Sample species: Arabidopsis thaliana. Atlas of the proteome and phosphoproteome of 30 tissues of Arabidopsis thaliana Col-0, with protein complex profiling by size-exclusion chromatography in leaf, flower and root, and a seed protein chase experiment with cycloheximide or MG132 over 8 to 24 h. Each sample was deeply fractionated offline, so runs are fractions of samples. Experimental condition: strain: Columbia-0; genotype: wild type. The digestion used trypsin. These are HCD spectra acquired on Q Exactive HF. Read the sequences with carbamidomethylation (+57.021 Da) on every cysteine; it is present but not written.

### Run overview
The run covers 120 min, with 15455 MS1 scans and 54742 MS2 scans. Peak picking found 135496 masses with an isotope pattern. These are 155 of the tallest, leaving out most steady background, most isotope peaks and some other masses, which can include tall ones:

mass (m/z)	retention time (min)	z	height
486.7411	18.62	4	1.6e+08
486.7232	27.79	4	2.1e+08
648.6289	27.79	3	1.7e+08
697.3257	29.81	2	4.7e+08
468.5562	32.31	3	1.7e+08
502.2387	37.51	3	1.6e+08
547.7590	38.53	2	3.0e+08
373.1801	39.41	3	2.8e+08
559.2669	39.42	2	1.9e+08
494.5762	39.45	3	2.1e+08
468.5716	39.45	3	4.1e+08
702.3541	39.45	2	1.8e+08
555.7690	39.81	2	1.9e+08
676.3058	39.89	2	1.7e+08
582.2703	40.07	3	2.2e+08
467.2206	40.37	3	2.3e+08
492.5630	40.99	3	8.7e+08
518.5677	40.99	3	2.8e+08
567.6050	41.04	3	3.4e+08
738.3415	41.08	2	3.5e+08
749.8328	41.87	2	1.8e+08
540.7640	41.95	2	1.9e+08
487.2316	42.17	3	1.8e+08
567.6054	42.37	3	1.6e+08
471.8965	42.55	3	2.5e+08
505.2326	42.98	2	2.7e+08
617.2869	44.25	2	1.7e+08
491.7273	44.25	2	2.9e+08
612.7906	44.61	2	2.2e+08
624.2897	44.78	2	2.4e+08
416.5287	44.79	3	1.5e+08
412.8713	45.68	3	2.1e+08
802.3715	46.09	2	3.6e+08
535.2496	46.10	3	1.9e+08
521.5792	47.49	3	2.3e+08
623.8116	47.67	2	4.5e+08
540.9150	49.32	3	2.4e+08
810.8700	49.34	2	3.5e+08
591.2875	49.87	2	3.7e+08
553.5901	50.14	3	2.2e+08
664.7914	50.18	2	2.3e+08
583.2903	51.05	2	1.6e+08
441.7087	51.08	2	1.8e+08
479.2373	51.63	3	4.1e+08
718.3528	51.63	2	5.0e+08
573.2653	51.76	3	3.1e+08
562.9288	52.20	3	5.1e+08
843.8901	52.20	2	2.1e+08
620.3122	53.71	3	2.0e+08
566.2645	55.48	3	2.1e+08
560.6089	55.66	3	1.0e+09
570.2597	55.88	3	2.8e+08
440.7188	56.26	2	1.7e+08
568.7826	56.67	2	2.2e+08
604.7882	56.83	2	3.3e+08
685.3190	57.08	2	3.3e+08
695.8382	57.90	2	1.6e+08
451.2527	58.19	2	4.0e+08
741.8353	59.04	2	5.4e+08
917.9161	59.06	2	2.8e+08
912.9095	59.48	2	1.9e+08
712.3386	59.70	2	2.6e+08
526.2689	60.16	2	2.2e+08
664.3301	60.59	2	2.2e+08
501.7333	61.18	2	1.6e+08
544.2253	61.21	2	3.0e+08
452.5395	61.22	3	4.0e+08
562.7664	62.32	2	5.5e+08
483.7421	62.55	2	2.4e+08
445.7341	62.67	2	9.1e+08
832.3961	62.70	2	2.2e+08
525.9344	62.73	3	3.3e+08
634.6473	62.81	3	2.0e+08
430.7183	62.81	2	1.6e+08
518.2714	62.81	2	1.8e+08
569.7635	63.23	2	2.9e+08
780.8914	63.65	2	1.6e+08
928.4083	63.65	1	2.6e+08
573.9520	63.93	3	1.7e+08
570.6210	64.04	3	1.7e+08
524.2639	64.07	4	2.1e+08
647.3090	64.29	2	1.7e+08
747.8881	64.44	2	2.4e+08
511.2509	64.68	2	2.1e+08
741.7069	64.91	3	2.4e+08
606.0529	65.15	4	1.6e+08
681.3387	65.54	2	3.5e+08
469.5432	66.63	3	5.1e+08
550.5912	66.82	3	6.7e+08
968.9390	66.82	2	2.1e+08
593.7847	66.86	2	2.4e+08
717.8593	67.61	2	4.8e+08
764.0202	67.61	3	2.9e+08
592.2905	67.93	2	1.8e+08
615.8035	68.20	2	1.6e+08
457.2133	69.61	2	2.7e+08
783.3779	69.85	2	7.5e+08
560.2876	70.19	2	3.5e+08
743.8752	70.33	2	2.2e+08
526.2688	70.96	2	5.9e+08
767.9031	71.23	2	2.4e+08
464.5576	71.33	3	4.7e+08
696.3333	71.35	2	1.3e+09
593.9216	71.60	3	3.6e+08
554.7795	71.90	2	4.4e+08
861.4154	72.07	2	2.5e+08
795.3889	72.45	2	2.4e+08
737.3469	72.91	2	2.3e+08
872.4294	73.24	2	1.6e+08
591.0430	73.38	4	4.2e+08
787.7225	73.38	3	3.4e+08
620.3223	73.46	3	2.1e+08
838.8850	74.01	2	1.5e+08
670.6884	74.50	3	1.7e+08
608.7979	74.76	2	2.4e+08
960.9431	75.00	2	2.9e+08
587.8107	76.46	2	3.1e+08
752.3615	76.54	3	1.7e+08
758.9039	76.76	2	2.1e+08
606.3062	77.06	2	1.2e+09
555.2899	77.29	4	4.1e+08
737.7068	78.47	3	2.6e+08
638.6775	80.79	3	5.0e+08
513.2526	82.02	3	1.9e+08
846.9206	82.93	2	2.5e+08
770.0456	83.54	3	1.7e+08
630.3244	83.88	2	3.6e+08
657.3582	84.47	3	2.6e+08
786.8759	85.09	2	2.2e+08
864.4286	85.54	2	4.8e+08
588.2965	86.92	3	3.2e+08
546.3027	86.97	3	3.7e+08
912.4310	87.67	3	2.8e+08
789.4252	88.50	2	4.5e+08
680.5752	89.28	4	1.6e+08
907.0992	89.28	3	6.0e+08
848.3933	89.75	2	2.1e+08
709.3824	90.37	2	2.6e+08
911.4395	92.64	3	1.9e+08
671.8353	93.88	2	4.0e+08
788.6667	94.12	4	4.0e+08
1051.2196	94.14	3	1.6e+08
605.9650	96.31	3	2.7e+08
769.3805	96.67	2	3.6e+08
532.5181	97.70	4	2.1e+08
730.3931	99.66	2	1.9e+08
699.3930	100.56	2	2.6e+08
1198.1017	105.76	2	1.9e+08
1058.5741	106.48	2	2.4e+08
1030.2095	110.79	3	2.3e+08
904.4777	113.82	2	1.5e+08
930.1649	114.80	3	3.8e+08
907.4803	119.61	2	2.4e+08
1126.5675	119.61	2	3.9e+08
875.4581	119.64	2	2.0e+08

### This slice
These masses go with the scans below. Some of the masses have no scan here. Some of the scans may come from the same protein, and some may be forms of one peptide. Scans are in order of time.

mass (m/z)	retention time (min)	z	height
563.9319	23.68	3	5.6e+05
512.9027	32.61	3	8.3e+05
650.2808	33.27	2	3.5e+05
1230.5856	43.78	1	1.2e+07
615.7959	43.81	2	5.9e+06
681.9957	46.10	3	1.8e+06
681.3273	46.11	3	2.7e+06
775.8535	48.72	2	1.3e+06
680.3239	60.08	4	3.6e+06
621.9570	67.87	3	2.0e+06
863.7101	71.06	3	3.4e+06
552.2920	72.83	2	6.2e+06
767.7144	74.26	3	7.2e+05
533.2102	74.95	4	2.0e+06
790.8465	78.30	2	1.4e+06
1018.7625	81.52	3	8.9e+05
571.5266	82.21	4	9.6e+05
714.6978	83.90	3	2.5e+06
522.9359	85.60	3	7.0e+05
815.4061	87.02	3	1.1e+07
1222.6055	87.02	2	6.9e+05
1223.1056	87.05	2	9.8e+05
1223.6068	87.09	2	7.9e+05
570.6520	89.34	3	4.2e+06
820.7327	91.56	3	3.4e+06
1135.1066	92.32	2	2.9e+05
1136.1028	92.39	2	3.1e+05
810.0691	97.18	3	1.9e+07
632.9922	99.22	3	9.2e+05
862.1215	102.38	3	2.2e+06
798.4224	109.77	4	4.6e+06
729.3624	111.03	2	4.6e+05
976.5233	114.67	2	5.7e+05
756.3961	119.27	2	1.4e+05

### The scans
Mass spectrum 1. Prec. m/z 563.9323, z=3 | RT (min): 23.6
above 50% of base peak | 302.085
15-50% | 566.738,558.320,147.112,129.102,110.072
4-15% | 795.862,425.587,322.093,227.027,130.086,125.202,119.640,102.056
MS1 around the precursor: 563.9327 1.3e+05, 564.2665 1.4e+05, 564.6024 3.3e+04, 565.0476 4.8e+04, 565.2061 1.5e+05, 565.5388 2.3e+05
Best candidate: VNEHEQEHEPSLNK (0.60)
Matched peaks:
129.102 → y1-H2O
558.320 → y5
566.738 → b9++
110.072 → imm. H
147.112 → y1
795.862 → y13++
102.056 → imm. E
130.086 → y1-NH3

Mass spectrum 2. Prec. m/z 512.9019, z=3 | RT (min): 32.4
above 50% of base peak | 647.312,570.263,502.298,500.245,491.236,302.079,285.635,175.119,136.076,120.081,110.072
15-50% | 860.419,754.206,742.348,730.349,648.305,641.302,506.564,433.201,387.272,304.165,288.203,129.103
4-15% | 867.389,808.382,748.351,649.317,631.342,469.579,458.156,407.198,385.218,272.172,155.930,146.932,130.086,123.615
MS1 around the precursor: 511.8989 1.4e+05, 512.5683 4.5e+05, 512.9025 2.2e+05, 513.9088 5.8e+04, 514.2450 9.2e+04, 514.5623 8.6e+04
Best candidate: RIDDFM[+15.9949]TAHEER selected as M+1 (0.99)
Matched peaks:
570.263 → y4
500.245 → b4
647.312 → b5
285.635 → y4++
175.119 → y1
110.072 → imm. H
120.081 → imm. F
491.236 → precursor-CH4SO+++
641.302 → y5
742.348 → y6
304.165 → y2
433.201 → y3
730.349 → b6-CH4SO
506.564 → precursor-H2O+++
385.218 → b3

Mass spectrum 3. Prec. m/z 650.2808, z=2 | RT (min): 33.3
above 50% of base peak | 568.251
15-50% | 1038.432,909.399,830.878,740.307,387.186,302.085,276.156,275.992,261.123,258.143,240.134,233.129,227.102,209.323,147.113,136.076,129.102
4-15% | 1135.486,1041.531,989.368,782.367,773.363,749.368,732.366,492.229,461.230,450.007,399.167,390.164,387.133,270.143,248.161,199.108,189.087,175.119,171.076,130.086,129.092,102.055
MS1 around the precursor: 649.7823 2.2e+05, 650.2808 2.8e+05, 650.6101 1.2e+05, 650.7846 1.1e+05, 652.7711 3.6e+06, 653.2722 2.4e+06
Best candidate: unassigned

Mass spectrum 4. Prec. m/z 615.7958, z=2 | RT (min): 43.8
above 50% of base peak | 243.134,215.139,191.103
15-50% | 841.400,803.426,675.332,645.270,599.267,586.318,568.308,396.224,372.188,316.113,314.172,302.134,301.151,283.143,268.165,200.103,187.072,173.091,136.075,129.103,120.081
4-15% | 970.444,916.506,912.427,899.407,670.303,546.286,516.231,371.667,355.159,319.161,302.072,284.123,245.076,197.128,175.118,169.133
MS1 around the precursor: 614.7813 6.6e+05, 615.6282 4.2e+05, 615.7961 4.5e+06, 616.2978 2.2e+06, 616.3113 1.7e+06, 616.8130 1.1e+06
Best candidate: LEASDEPVAQTA (0.99)
Matched peaks:
191.103 → y2
243.134 → b2
215.139 → a2
301.151 → y3-H2O
200.103 → AQ internal
645.270 → b6
396.224 → PVAQ internal
841.400 → b8
586.318 → y6
372.188 → y4-H2O
568.308 → y6-H2O
173.091 → y2-H2O
314.172 → b3
302.134 → y3-NH3
268.165 → PVA internal
197.128 → PV internal
970.444 → y10-H2O
912.427 → b9
245.076 → DE internal
899.407 → y9-H2O
319.161 → y3
516.231 → b5
169.133 → PV-CO internal

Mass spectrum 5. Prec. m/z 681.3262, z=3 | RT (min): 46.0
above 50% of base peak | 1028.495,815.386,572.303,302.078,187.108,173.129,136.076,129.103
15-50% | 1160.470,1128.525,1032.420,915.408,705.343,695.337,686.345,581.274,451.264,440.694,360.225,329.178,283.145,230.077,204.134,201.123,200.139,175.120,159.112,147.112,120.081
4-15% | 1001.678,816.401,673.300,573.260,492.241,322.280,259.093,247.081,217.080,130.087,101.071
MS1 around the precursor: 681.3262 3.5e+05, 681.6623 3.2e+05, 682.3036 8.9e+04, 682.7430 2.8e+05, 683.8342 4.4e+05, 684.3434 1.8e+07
Best candidate: EKANDVEEVGGVENPDGVGK (0.99)
Matched peaks:
815.386 → y8
129.103 → y1-H2O
572.303 → y6
187.108 → y2-NH3
1028.495 → y11
686.345 → y7
915.408 → b8
147.112 → y1
1128.525 → b11
204.134 → y2
360.225 → y4
329.178 → b3
130.087 → y1-NH3

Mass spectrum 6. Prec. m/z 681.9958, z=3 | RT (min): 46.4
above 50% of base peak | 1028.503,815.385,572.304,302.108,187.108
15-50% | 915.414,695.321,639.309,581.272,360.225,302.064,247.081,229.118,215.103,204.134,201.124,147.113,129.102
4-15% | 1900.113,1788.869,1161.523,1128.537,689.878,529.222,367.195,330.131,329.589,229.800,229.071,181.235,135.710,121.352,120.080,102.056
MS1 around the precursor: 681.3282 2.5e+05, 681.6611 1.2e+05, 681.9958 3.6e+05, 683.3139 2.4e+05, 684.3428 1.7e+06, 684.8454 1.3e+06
Best candidate: EKANDVEEVGGVENPDGVGK selected as M+2 (0.90)
Matched peaks:
187.108 → y2-NH3
572.304 → y6
815.385 → y8
1028.503 → y11
129.102 → y1-H2O
915.414 → b8
204.134 → y2
215.103 → DV internal
360.225 → y4
639.309 → b6-H2O
229.118 → VE internal
147.113 → y1
201.124 → VE-CO internal
102.056 → a1

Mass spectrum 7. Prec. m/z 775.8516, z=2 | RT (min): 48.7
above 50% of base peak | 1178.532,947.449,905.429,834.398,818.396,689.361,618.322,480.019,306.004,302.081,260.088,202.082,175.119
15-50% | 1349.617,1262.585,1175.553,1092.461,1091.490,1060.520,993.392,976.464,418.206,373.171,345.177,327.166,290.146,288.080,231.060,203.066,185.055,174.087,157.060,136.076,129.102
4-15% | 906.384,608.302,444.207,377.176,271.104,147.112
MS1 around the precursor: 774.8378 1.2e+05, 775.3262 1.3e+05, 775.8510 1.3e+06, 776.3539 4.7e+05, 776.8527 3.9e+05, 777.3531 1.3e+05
Best candidate: NSSSDLEEASLQDR (0.99)
Matched peaks:
947.449 → y8
618.322 → y5
818.396 → y7
202.082 → b2
689.361 → y6
175.119 → y1
1349.617 → y12
1060.520 → y9
1262.585 → y11
174.087 → a2
203.066 → SD internal
290.146 → y2
1175.553 → y10
418.206 → y3
185.055 → b2-NH3
444.207 → SLQD internal
271.104 → b3-H2O

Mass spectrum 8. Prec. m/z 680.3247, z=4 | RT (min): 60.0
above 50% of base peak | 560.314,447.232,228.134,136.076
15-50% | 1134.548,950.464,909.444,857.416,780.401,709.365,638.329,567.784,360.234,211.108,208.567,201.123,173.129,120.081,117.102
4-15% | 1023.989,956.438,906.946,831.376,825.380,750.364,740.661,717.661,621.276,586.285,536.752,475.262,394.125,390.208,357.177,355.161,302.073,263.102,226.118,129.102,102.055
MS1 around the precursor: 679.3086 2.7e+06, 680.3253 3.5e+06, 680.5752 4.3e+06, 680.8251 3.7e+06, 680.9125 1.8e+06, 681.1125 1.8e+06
Best candidate: VQESNNFSVVDHVEPQEAAYDGRK (0.99)
Matched peaks:
228.134 → b2
136.076 → imm. Y
120.081 → imm. F
567.784 → y10++
950.464 → y17++
211.108 → b2-NH3
709.365 → y6
638.329 → y5
780.401 → y7
360.234 → y3
857.416 → y15++
1134.548 → y10
909.444 → y8
355.161 → EPQ internal
475.262 → y4
357.177 → b3
1023.989 → y18++
906.946 → y16++
226.118 → PQ internal
102.055 → imm. E
750.364 → y13++
129.102 → y1-H2O

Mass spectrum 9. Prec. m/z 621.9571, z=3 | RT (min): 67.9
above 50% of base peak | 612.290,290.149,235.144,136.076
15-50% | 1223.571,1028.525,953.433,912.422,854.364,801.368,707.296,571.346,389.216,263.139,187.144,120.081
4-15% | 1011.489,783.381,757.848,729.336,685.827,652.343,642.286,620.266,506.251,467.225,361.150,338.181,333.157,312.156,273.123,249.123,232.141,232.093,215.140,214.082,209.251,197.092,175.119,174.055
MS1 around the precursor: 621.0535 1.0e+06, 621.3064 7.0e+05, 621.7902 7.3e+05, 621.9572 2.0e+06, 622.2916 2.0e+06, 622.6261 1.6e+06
Best candidate: VYSGSFPDVEMGKEYR (0.99)
Matched peaks:
136.076 → imm. Y
235.144 → a2
612.290 → y10++
120.081 → imm. F
1223.571 → y10
801.368 → y14++
263.139 → b2
912.422 → y7
783.381 → y6
232.093 → SGS internal
338.181 → y2
652.343 → y5
685.827 → y11++
1011.489 → y8
175.119 → y1
506.251 → y8++
214.082 → SGS-H2O internal
757.848 → y13++
467.225 → y3
312.156 → PDV internal
729.336 → y12++

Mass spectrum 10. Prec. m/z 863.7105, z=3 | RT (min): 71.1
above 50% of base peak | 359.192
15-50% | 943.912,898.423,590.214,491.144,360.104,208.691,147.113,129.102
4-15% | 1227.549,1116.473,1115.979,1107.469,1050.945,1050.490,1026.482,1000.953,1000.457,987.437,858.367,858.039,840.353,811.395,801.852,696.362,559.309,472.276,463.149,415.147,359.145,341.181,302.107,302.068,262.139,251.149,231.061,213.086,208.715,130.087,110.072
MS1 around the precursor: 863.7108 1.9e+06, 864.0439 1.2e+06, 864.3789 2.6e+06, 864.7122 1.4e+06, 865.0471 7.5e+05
Best candidate: [+42.0106]-SDDMVLHFSSNSSNQSDHSLPDK (0.99)
Matched peaks:
359.192 → y3
360.104 → b3
491.144 → b4
590.214 → b5
147.113 → y1
129.102 → y1-H2O
898.423 → y8
943.912 → y17++
1000.953 → y18++ iso1
262.139 → y2
840.353 → b7
130.087 → y1-NH3
858.367 → precursor-NH3+++ iso1
110.072 → imm. H
1116.473 → b20++ iso1
987.437 → b8
341.181 → y3-H2O
696.362 → y6
559.309 → y5
463.149 → a4
1115.979 → b20++
1000.457 → y18++
811.395 → y7
213.086 → PD internal
251.149 → LH internal
231.061 → DD internal
1026.482 → y9
472.276 → y4
1107.469 → b20-NH3++
1227.549 → y11
858.039 → precursor-NH3+++
801.852 → y15++

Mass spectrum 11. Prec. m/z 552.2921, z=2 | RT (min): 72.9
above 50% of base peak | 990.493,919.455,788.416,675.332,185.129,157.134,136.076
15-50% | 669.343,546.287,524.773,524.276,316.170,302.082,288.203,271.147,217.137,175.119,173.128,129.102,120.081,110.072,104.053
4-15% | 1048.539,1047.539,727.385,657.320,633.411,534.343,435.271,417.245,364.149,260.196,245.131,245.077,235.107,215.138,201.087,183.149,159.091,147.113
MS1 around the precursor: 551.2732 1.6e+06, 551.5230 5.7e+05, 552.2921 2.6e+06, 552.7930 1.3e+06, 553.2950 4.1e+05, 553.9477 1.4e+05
Best candidate: IAMLEEELR (0.99)
Matched peaks:
919.455 → y7
675.332 → y5
788.416 → y6
185.129 → b2
990.493 → y8
157.134 → a2
217.137 → ML-CO internal
546.287 → y4
288.203 → y2
316.170 → b3
104.053 → imm. M
175.119 → y1
417.245 → y3
245.131 → ML internal
657.320 → y5-H2O

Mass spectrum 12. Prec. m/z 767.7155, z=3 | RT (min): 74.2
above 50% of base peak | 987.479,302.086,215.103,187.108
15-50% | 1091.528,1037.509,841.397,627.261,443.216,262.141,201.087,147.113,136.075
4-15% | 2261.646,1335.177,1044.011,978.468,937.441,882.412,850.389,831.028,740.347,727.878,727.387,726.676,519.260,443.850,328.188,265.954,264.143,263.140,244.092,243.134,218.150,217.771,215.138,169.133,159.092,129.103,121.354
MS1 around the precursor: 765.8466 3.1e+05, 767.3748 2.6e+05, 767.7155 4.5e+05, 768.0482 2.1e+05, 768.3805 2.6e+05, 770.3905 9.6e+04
Best candidate: DVLPINDHTSTAPVTISYDDK (0.90)
Matched peaks:
215.103 → b2
187.108 → a2
987.479 → y18++
1037.509 → y9
627.261 → y5
147.113 → y1
1091.528 → y10-NH3
841.397 → y7
136.075 → imm. Y
262.141 → y2
978.468 → y18-H2O++
129.103 → y1-H2O
328.188 → b3
1044.011 → y19++
519.260 → y9++
215.138 → TI internal
740.347 → y6
882.412 → y16++

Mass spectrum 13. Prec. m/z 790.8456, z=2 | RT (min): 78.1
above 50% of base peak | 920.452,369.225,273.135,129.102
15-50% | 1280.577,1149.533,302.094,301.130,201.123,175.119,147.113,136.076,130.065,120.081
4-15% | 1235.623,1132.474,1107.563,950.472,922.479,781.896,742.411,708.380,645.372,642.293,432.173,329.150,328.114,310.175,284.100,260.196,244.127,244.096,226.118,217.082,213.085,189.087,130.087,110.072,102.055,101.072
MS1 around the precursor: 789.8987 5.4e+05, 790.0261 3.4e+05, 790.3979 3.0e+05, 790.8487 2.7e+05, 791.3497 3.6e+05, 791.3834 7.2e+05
Best candidate: NWMNDPN[+0.9840]GPMIYK (0.98)
Matched peaks:
273.135 → a2
920.452 → y8
129.102 → y1-H2O
301.130 → b2
147.113 → y1
136.076 → imm. Y
1280.577 → y11
1149.533 → y10
310.175 → y2
708.380 → y6
328.114 → DPN[+0.9840] internal
432.173 → b3
130.087 → y1-NH3
284.100 → b2-NH3

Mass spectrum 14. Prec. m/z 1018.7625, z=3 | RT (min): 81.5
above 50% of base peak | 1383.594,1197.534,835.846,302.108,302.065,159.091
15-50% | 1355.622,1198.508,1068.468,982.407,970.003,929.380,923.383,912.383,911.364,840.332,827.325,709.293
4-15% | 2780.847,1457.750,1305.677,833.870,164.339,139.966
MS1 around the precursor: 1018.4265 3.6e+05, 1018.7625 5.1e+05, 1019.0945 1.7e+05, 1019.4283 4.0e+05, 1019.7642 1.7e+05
Best candidate: DAVGHMTDLQEWPGAGCM[+15.9949]VAAMCGSTER selected as M+1 (0.85)
Matched peaks:
1197.534 → b11
159.091 → imm. W
1383.594 → b12
835.846 → y16++
982.407 → y9
840.332 → y7
1068.468 → b10
911.364 → y8
709.293 → y6
827.325 → b8
923.383 → y25+++

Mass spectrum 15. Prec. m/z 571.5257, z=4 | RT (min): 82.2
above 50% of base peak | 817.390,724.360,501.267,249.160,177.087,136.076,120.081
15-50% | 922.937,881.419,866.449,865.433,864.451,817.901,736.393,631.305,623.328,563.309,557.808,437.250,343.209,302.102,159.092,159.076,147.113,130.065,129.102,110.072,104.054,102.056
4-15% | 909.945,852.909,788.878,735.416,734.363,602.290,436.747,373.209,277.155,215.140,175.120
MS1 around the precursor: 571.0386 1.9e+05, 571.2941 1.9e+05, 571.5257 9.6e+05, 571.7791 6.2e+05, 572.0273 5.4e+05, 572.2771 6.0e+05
Best candidate: RQHSLLHEIMSDEGAGTMITG (0.99)
Matched peaks:
177.087 → y2
724.360 → b12++
817.390 → b14++
501.267 → b8++
922.937 → b17-H2O++
159.076 → y2-H2O
104.054 → imm. M
881.419 → b16++
110.072 → imm. H
557.808 → b9++
102.056 → imm. E
623.328 → b10++
215.140 → IT internal
852.909 → b15++
436.747 → b7++
788.878 → b13++

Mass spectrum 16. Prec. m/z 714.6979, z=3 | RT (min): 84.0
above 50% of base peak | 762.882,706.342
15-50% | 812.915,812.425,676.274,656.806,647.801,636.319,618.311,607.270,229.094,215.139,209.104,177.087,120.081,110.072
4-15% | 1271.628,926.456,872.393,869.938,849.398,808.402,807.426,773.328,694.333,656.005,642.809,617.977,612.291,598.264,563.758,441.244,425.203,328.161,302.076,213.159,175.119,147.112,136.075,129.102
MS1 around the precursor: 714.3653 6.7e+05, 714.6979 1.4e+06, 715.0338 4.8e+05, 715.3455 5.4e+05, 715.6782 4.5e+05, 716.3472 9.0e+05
Best candidate: HAFGLGEHYNSVVLVNNITG selected as M+1 (0.98)
Matched peaks:
706.342 → b13++
762.882 → b14++
656.806 → b12++
647.801 → b12-H2O++
110.072 → imm. H
209.104 → b2
177.087 → y2
120.081 → imm. F
229.094 → NN internal
812.425 → b15++
607.270 → b11++
215.139 → IT internal
598.264 → b11-H2O++
425.203 → b8++
926.456 → b17++
808.402 → y15++
136.075 → imm. Y
213.159 → VL internal
563.758 → b10++
441.244 → LVNN internal
694.333 → b7-H2O
849.398 → b8
328.161 → VNN internal

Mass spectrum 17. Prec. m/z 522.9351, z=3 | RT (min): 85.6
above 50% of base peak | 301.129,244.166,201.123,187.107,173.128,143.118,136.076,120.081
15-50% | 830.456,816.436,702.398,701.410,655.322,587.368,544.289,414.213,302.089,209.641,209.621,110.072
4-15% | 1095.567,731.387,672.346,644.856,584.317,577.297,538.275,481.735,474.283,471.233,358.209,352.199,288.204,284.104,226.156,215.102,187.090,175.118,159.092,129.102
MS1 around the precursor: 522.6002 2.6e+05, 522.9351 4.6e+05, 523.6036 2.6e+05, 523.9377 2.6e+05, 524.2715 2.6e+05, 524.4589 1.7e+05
Best candidate: GIYHLFYQWNPK selected as M+1 (0.99)
Matched peaks:
136.076 → imm. Y
143.118 → a2
244.166 → y2
120.081 → imm. F
301.129 → YH internal
544.289 → y4
414.213 → IYH internal
110.072 → imm. H
655.322 → y5-NH3
129.102 → y1-H2O
672.346 → y5
731.387 → b6
358.209 → y3
1095.567 → y8
159.092 → imm. W
584.317 → b5
226.156 → y2-H2O
471.233 → b4

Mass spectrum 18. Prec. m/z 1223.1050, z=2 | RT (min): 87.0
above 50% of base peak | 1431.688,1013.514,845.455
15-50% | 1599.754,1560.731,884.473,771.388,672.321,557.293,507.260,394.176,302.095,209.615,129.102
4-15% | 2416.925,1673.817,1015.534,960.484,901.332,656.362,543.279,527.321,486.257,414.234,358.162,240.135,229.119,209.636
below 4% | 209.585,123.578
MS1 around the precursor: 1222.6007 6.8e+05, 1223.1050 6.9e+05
Best candidate: DLEKADVIEPSWTDPQLICSK selected as M+1 (0.99)
Matched peaks:
845.455 → y7
1431.688 → y12
1013.514 → b9
394.176 → y3
1599.754 → b14
884.473 → b8
672.321 → b6
1560.731 → y13
771.388 → b7
507.260 → y4
557.293 → b5
129.102 → y1-H2O
1673.817 → y14
358.162 → b3
486.257 → b4
960.484 → y8
229.119 → b2
414.234 → KADV internal

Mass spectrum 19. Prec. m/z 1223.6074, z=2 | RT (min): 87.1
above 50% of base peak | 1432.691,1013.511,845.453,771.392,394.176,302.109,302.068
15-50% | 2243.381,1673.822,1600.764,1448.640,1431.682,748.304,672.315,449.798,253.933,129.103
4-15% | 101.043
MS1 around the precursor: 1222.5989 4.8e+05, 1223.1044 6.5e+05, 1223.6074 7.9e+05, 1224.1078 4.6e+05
Best candidate: DLEKADVIEPSWTDPQLICSK selected as M+2 (0.90)
Matched peaks:
845.453 → y7
1013.511 → b9
1432.691 → y12 iso1
394.176 → y3
771.392 → b7
129.103 → y1-H2O
1431.682 → y12
672.315 → b6
1673.822 → y14

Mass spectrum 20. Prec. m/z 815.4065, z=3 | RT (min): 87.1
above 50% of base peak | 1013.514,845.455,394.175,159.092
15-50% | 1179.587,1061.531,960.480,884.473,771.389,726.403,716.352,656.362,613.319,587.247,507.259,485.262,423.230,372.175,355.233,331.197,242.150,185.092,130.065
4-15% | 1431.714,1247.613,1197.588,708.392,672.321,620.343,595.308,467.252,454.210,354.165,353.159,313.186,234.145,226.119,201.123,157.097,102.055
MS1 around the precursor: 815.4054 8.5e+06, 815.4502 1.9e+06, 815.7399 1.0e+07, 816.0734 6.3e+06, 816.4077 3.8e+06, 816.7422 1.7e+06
Best candidate: DLEKADVIEPSWTDPQLICSK (0.99)
Matched peaks:
845.455 → y7
394.175 → y3
1013.514 → b9
159.092 → imm. W
1061.531 → y9
716.352 → y12++
884.473 → b8
960.480 → y8
771.389 → b7
423.230 → y7++
587.247 → PSWTD internal
507.259 → y4
242.150 → QL internal
185.092 → PS internal
1179.587 → b11-H2O
355.233 → QLI internal
672.321 → b6
620.343 → y5
201.123 → a2
234.145 → y2
1247.613 → y10
102.055 → imm. E
226.119 → PQ internal
157.097 → PS-CO internal

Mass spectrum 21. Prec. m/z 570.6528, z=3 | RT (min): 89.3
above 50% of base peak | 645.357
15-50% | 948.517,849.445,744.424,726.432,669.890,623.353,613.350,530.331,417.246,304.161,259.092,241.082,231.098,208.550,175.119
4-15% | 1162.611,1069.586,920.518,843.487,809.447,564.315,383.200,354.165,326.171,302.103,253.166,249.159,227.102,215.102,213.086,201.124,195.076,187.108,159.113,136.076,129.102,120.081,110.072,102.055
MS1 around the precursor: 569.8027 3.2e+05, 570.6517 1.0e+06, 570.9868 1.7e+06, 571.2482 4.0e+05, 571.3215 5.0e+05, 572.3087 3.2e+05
Best candidate: EEILRPEVVDLIER (0.99)
Matched peaks:
645.357 → y5
726.432 → y12++
948.517 → b8-H2O
849.445 → b7-H2O
530.331 → y4
669.890 → y11++
417.246 → y3
744.424 → y6
613.350 → y10++
175.119 → y1
231.098 → a2
259.092 → b2
241.082 → b2-H2O
623.353 → b5-H2O
304.161 → y2
354.165 → b3-H2O
1162.611 → b10-H2O
326.171 → PEV internal
102.055 → a1
227.102 → PE internal
215.102 → VD internal
383.200 → RPE internal
1069.586 → y9
843.487 → y7
187.108 → VD-CO internal

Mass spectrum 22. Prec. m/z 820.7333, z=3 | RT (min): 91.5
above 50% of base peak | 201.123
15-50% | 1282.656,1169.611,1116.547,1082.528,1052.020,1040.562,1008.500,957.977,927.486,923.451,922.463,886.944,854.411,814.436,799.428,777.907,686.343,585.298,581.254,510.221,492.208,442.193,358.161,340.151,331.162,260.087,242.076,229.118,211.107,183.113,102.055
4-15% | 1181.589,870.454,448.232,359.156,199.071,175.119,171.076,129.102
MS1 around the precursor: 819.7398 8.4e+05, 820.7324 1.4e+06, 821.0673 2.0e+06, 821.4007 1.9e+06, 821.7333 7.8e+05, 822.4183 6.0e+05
Best candidate: EVESTAAW[+31.9898]GSQLELGALTHCLR (0.90)
Matched peaks:
201.123 → a2
927.486 → y8
922.463 → y16++
957.977 → y17++
229.118 → b2
211.107 → b2-H2O
777.907 → y14++
340.151 → b3-H2O
1040.562 → y9
886.944 → y15++
1169.611 → y10
1052.020 → y19++
686.343 → y5
331.162 → STAA internal
585.298 → y4
1008.500 → y18++
102.055 → a1
358.161 → b3
799.428 → y6
1116.547 → y20++
175.119 → y1
870.454 → y7
448.232 → y3

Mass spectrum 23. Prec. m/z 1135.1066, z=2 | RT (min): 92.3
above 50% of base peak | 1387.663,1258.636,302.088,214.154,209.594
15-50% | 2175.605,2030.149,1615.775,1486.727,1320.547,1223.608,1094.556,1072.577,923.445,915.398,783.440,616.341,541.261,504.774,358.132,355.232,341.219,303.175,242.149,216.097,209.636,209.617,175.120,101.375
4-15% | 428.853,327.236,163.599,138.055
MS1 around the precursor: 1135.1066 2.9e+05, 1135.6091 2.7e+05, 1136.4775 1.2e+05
Best candidate: IAGIVSLEVEGENTQLEAIQR (0.99)
Matched peaks:
1258.636 → y11
1387.663 → y12
214.154 → a3
341.219 → AGIV internal
355.232 → b4
1072.577 → y9
242.149 → b3
175.120 → y1
1615.775 → y14
1486.727 → y13
616.341 → y5
303.175 → y2
327.236 → a4

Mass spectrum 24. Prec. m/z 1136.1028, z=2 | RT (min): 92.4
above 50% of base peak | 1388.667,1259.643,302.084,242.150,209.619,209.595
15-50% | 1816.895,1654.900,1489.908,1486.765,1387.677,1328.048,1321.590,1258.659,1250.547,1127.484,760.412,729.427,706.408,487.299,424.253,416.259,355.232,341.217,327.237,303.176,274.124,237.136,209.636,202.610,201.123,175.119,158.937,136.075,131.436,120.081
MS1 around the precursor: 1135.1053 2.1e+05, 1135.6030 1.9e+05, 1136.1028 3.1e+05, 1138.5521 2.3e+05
Best candidate: IAGIVSLEVEGEN[+0.9840]TQLEAIQR selected as M+1 (0.40); or IAGIVSLEVEGENTQ[+0.9840]LEAIQR selected as M+1 (0.25); or IAGIVSLEVEGENTQLEAIQR selected as M+2 (0.25)
The extra dalton could be deamidation or an isotope peak.
Matched peaks (top candidate):
242.150 → b3
1388.667 → y12
327.237 → a4
303.176 → y2
1816.895 → y16
355.232 → b4
487.299 → y4
341.217 → AGIV internal
175.119 → y1
729.427 → y6
416.259 → y3

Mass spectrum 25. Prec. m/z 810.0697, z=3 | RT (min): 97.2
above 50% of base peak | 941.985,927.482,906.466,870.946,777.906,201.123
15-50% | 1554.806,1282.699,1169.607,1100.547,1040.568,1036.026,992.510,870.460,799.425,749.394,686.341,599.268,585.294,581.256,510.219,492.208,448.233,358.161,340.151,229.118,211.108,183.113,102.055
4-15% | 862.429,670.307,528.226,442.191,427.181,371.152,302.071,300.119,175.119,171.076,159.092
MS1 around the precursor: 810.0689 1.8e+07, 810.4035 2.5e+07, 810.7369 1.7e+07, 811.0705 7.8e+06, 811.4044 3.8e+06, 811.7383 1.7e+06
Against scan 22, this peptide measures about 31.99 Da lighter. Recurring here: that scan's y4, y5, y6, y7, y8, y9, y10 and y14++. Moved by the same mass, divided by the ion's charge: that scan's y15++ to 870.946, y16++ to 906.466, y17++ to 941.985, y18++ to 992.510, y19++ to 1036.026.
Best candidate: EVESTAAWGSQLELGALTHCLR (0.99)
Matched peaks:
201.123 → a2
777.906 → y14++
870.946 → y15++
927.482 → y8
906.466 → y16++
941.985 → y17++
229.118 → b2
211.108 → b2-H2O
1169.607 → y10
1040.568 → y9
340.151 → b3-H2O
686.341 → y5
1036.026 → y19++
585.294 → y4
799.425 → y6
1100.547 → y20++
102.055 → a1
448.233 → y3
1282.699 → y11
749.394 → y13++
992.510 → y18++
358.161 → b3
599.268 → b6-H2O
1554.806 → y14
870.460 → y7
175.119 → y1
159.092 → imm. W
862.429 → y15-NH3++
427.181 → b4-H2O
528.226 → b5-H2O
670.307 → b7-H2O

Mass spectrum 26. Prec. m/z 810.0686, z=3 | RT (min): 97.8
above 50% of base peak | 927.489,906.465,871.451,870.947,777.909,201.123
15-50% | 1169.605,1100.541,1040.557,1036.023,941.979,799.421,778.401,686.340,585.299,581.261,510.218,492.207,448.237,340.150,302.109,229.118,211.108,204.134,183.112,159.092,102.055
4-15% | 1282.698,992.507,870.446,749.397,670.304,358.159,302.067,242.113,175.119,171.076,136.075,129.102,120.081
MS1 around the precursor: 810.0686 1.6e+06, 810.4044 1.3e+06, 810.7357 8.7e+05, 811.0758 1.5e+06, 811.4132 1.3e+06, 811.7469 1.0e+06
The same precursor as scan 25. Recurring here: that scan's y13++, y14++, y15++, y16++, y17++, y18++, y19++ and y20++.
Best candidate: EVESTAAWGSQLELGALTHCLR (0.99)
Matched peaks:
201.123 → a2
777.909 → y14++
871.451 → y15++ iso1
870.947 → y15++
906.465 → y16++
927.489 → y8
941.979 → y17++
229.118 → b2
211.108 → b2-H2O
1169.605 → y10
340.150 → b3-H2O
1040.557 → y9
1036.023 → y19++
686.340 → y5
159.092 → imm. W
799.421 → y6
585.299 → y4
1100.541 → y20++
102.055 → a1
448.237 → y3
749.397 → y13++
175.119 → y1
870.446 → y7
670.304 → b7-H2O
1282.698 → y11
992.507 → y18++
358.159 → b3

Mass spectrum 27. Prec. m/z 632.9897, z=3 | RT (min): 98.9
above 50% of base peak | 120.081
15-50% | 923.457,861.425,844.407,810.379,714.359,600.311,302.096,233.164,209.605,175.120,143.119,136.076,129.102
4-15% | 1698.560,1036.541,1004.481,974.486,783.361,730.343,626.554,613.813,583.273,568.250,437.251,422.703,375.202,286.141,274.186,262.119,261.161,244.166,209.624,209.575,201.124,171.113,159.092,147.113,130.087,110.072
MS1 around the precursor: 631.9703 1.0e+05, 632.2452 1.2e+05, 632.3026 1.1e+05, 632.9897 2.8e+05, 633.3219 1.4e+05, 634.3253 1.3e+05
Best candidate: SQSHQLELLFNYYVR (0.99)
Matched peaks:
120.081 → imm. F
861.425 → y6
714.359 → y5
923.457 → b8
233.164 → LF-CO internal
136.076 → imm. Y
810.379 → b7
175.120 → y1
600.311 → y4
844.407 → y6-NH3
437.251 → y3
274.186 → y2
110.072 → imm. H
568.250 → b5
1036.541 → b9
422.703 → y6-NH3++
375.202 → LFN internal
261.161 → LF internal
262.119 → FN internal

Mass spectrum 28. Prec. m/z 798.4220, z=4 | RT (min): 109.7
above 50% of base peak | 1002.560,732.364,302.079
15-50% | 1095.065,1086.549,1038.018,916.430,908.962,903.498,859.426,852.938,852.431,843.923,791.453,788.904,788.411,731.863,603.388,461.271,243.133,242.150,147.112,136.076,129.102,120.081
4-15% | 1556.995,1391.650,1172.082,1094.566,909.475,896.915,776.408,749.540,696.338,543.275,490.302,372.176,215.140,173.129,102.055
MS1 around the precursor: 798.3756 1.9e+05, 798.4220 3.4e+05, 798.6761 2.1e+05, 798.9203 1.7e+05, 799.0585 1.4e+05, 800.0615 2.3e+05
Best candidate: KVYVIGGEGVLEELQIAGFTGLGGPEDGEKK selected as M+1 (0.99)
Matched peaks:
1002.560 → b10
732.364 → y15++ iso1
731.863 → y15++
129.102 → y1-H2O
903.498 → b9
916.430 → y9
852.938 → y17++ iso1
120.081 → imm. F
242.150 → LQ internal
1095.065 → y21++ iso1
908.962 → y18++
852.431 → y17++
788.411 → y16++
603.388 → b5
1086.549 → y11
147.112 → y1
843.923 → y17-NH3++
461.271 → y4
859.426 → y8
1038.018 → y20++
136.076 → imm. Y
243.133 → LE internal
1094.566 → y21++
696.338 → y14++
215.140 → LE-CO internal
490.302 → b4
372.176 → LEE internal
102.055 → imm. E

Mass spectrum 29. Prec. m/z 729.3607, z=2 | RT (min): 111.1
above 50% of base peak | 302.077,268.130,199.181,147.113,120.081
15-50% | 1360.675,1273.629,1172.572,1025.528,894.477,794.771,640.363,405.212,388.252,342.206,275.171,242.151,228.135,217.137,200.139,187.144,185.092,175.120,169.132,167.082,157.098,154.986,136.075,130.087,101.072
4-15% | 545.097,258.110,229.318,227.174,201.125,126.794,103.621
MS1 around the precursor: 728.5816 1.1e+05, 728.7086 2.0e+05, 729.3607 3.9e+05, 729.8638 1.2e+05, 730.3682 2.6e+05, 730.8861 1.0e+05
Best candidate: PSTFMMDFLLQK (0.99)
Matched peaks:
120.081 → imm. F
199.181 → LL-CO internal
268.130 → b3-H2O
147.113 → y1
185.092 → b2
388.252 → y3
1025.528 → y8
1360.675 → y11
101.072 → imm. Q
157.098 → a2
1273.629 → y10
1172.572 → y9
275.171 → y2
167.082 → b2-H2O
130.087 → y1-NH3
894.477 → y7
242.151 → LQ internal
227.174 → LL internal

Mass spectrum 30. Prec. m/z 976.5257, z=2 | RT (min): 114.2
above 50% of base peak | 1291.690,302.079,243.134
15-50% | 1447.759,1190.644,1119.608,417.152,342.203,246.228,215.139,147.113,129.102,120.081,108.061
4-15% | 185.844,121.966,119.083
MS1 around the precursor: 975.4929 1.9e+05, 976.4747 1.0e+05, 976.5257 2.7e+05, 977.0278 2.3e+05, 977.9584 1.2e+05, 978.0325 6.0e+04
Best candidate: LEVYGVTAAQADVEVLFK (0.90)
Matched peaks:
243.134 → b2
1291.690 → y12
1190.644 → y11
342.203 → b3
120.081 → imm. F
147.113 → y1
1119.608 → y10
129.102 → y1-H2O
215.139 → a2

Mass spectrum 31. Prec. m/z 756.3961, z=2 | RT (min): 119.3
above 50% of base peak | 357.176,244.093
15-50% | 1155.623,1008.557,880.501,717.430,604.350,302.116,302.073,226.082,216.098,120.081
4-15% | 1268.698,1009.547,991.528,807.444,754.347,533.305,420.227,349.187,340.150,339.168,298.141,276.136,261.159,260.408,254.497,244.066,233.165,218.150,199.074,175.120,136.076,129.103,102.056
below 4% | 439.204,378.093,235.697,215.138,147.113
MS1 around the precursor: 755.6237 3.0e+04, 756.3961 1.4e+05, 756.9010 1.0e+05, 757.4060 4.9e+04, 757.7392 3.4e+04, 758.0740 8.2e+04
Best candidate: NEIFQYLALAMAK (0.90)
Matched peaks:
244.093 → b2
357.176 → b3
1155.623 → y10
216.098 → a2
880.501 → y8
1008.557 → y9
717.430 → y7
226.082 → b2-H2O
120.081 → imm. F
604.350 → y6
420.227 → y4
1268.698 → y11
233.165 → IF-CO internal
129.103 → y1-H2O
533.305 → y5
276.136 → FQ internal
136.076 → imm. Y
349.187 → y3
339.168 → b3-H2O
991.528 → y9-NH3
218.150 → y2
261.159 → IF internal
102.056 → imm. E
340.150 → b3-NH3
147.113 → y1

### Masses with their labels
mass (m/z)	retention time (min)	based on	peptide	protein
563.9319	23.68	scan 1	VNEHEQEHEPSLNK (uncertain)	TRFL5, if the peptide is right
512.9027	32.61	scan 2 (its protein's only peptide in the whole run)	RIDDFM[+15.9949]TAHEER selected as M+1	Emb|CAB41546.1| (Q9FKR4) (rests on one peptide)
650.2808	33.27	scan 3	unassigned	-
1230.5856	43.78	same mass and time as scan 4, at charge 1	LEASDEPVAQTA	EFTS
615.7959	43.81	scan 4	LEASDEPVAQTA	EFTS
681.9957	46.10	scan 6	EKANDVEEVGGVENPDGVGK selected as M+2	TRFL5
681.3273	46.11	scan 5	EKANDVEEVGGVENPDGVGK	TRFL5
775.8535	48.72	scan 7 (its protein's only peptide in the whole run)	NSSSDLEEASLQDR	At4g04790 (rests on one peptide)
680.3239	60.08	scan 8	VQESNNFSVVDHVEPQEAAYDGRK	TOUSLED
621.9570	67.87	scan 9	VYSGSFPDVEMGKEYR	OTU5
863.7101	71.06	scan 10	[+42.0106]-SDDMVLHFSSNSSNQSDHSLPDK	TOUSLED
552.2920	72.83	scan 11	IAMLEEELR	TOUSLED
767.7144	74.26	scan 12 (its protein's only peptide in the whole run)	DVLPINDHTSTAPVTISYDDK	YSL7 (rests on one peptide)
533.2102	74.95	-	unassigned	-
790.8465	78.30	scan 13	NWMNDPN[+0.9840]GPMIYK	CWINV1 (or a close relative)
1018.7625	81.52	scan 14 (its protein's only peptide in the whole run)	DAVGHMTDLQEWPGAGCM[+15.9949]VAAMCGSTER selected as M+1	PGLP2 (rests on one peptide)
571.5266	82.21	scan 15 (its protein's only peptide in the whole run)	RQHSLLHEIMSDEGAGTMITG	NAGK (rests on one peptide)
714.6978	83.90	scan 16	HAFGLGEHYNSVVLVNNITG selected as M+1	OTU5
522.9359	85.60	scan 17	GIYHLFYQWNPK selected as M+1	CWINV1
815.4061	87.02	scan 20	DLEKADVIEPSWTDPQLICSK	CWINV1
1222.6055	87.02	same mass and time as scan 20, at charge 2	DLEKADVIEPSWTDPQLICSK	CWINV1
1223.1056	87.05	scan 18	DLEKADVIEPSWTDPQLICSK selected as M+1	CWINV1
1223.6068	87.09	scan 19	DLEKADVIEPSWTDPQLICSK selected as M+2	CWINV1
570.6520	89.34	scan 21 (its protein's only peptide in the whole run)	EEILRPEVVDLIER	hypothetical protein (A0A7G2FBQ2) (rests on one peptide)
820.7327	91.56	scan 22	EVESTAAW[+31.9898]GSQLELGALTHCLR	OTU5
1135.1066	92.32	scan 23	IAGIVSLEVEGENTQLEAIQR	EFTS
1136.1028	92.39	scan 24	IAGIVSLEVEGEN[+0.9840]TQLEAIQR selected as M+1 (uncertain)	EFTS
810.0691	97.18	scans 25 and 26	EVESTAAWGSQLELGALTHCLR	OTU5
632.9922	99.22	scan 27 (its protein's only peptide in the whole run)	SQSHQLELLFNYYVR	hypothetical protein (A0A7G2ENJ1) (rests on one peptide)
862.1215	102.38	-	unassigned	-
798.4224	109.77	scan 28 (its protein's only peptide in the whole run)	KVYVIGGEGVLEELQIAGFTGLGGPEDGEKK selected as M+1	PGLP2 (rests on one peptide)
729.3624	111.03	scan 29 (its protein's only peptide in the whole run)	PSTFMMDFLLQK	PGLP2 (rests on one peptide)
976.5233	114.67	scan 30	LEVYGVTAAQADVEVLFK	CWINV1
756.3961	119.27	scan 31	NEIFQYLALAMAK	EFTS

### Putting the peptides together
- Scans 4, 23, 24 and 31: 3 peptides of Elongation factor Ts, mitochondrial (EFTS, Q5XF75). These scans cover residues 155-167, 254-274 and 384-395 of its 395 residues.
- Scans 8, 10 and 11: 3 peptides of Serine/threonine-protein kinase TOUSLED (TOUSLED, Q39238). These scans cover residues 2-24, 101-124 and 209-217 of its 688 residues.
- Scans 9, 16, 22, 25 and 26: 3 peptides of OVARIAN TUMOR DOMAIN-containing deubiquitinating enzyme 5 (OTU5, Q9LYC7). These scans cover residues 258-279, 284-299 and 313-332 of its 332 residues.
- Scans 13, 17, 18, 19, 20 and 30: 4 peptides of Beta-fructofuranosidase, insoluble isoenzyme CWINV1 (CWINV1, Q43866). These scans cover residues 62-86, 404-421 and 424-444 of its 584 residues. 1 of the peptides could also come from a close relative.
- Scans 14, 28 and 29: 3 peptides of Phosphoglycolate phosphatase 2 (PGLP2, Q8GWU0). These scans cover residues 105-135, 187-214 and 222-233 of its 301 residues.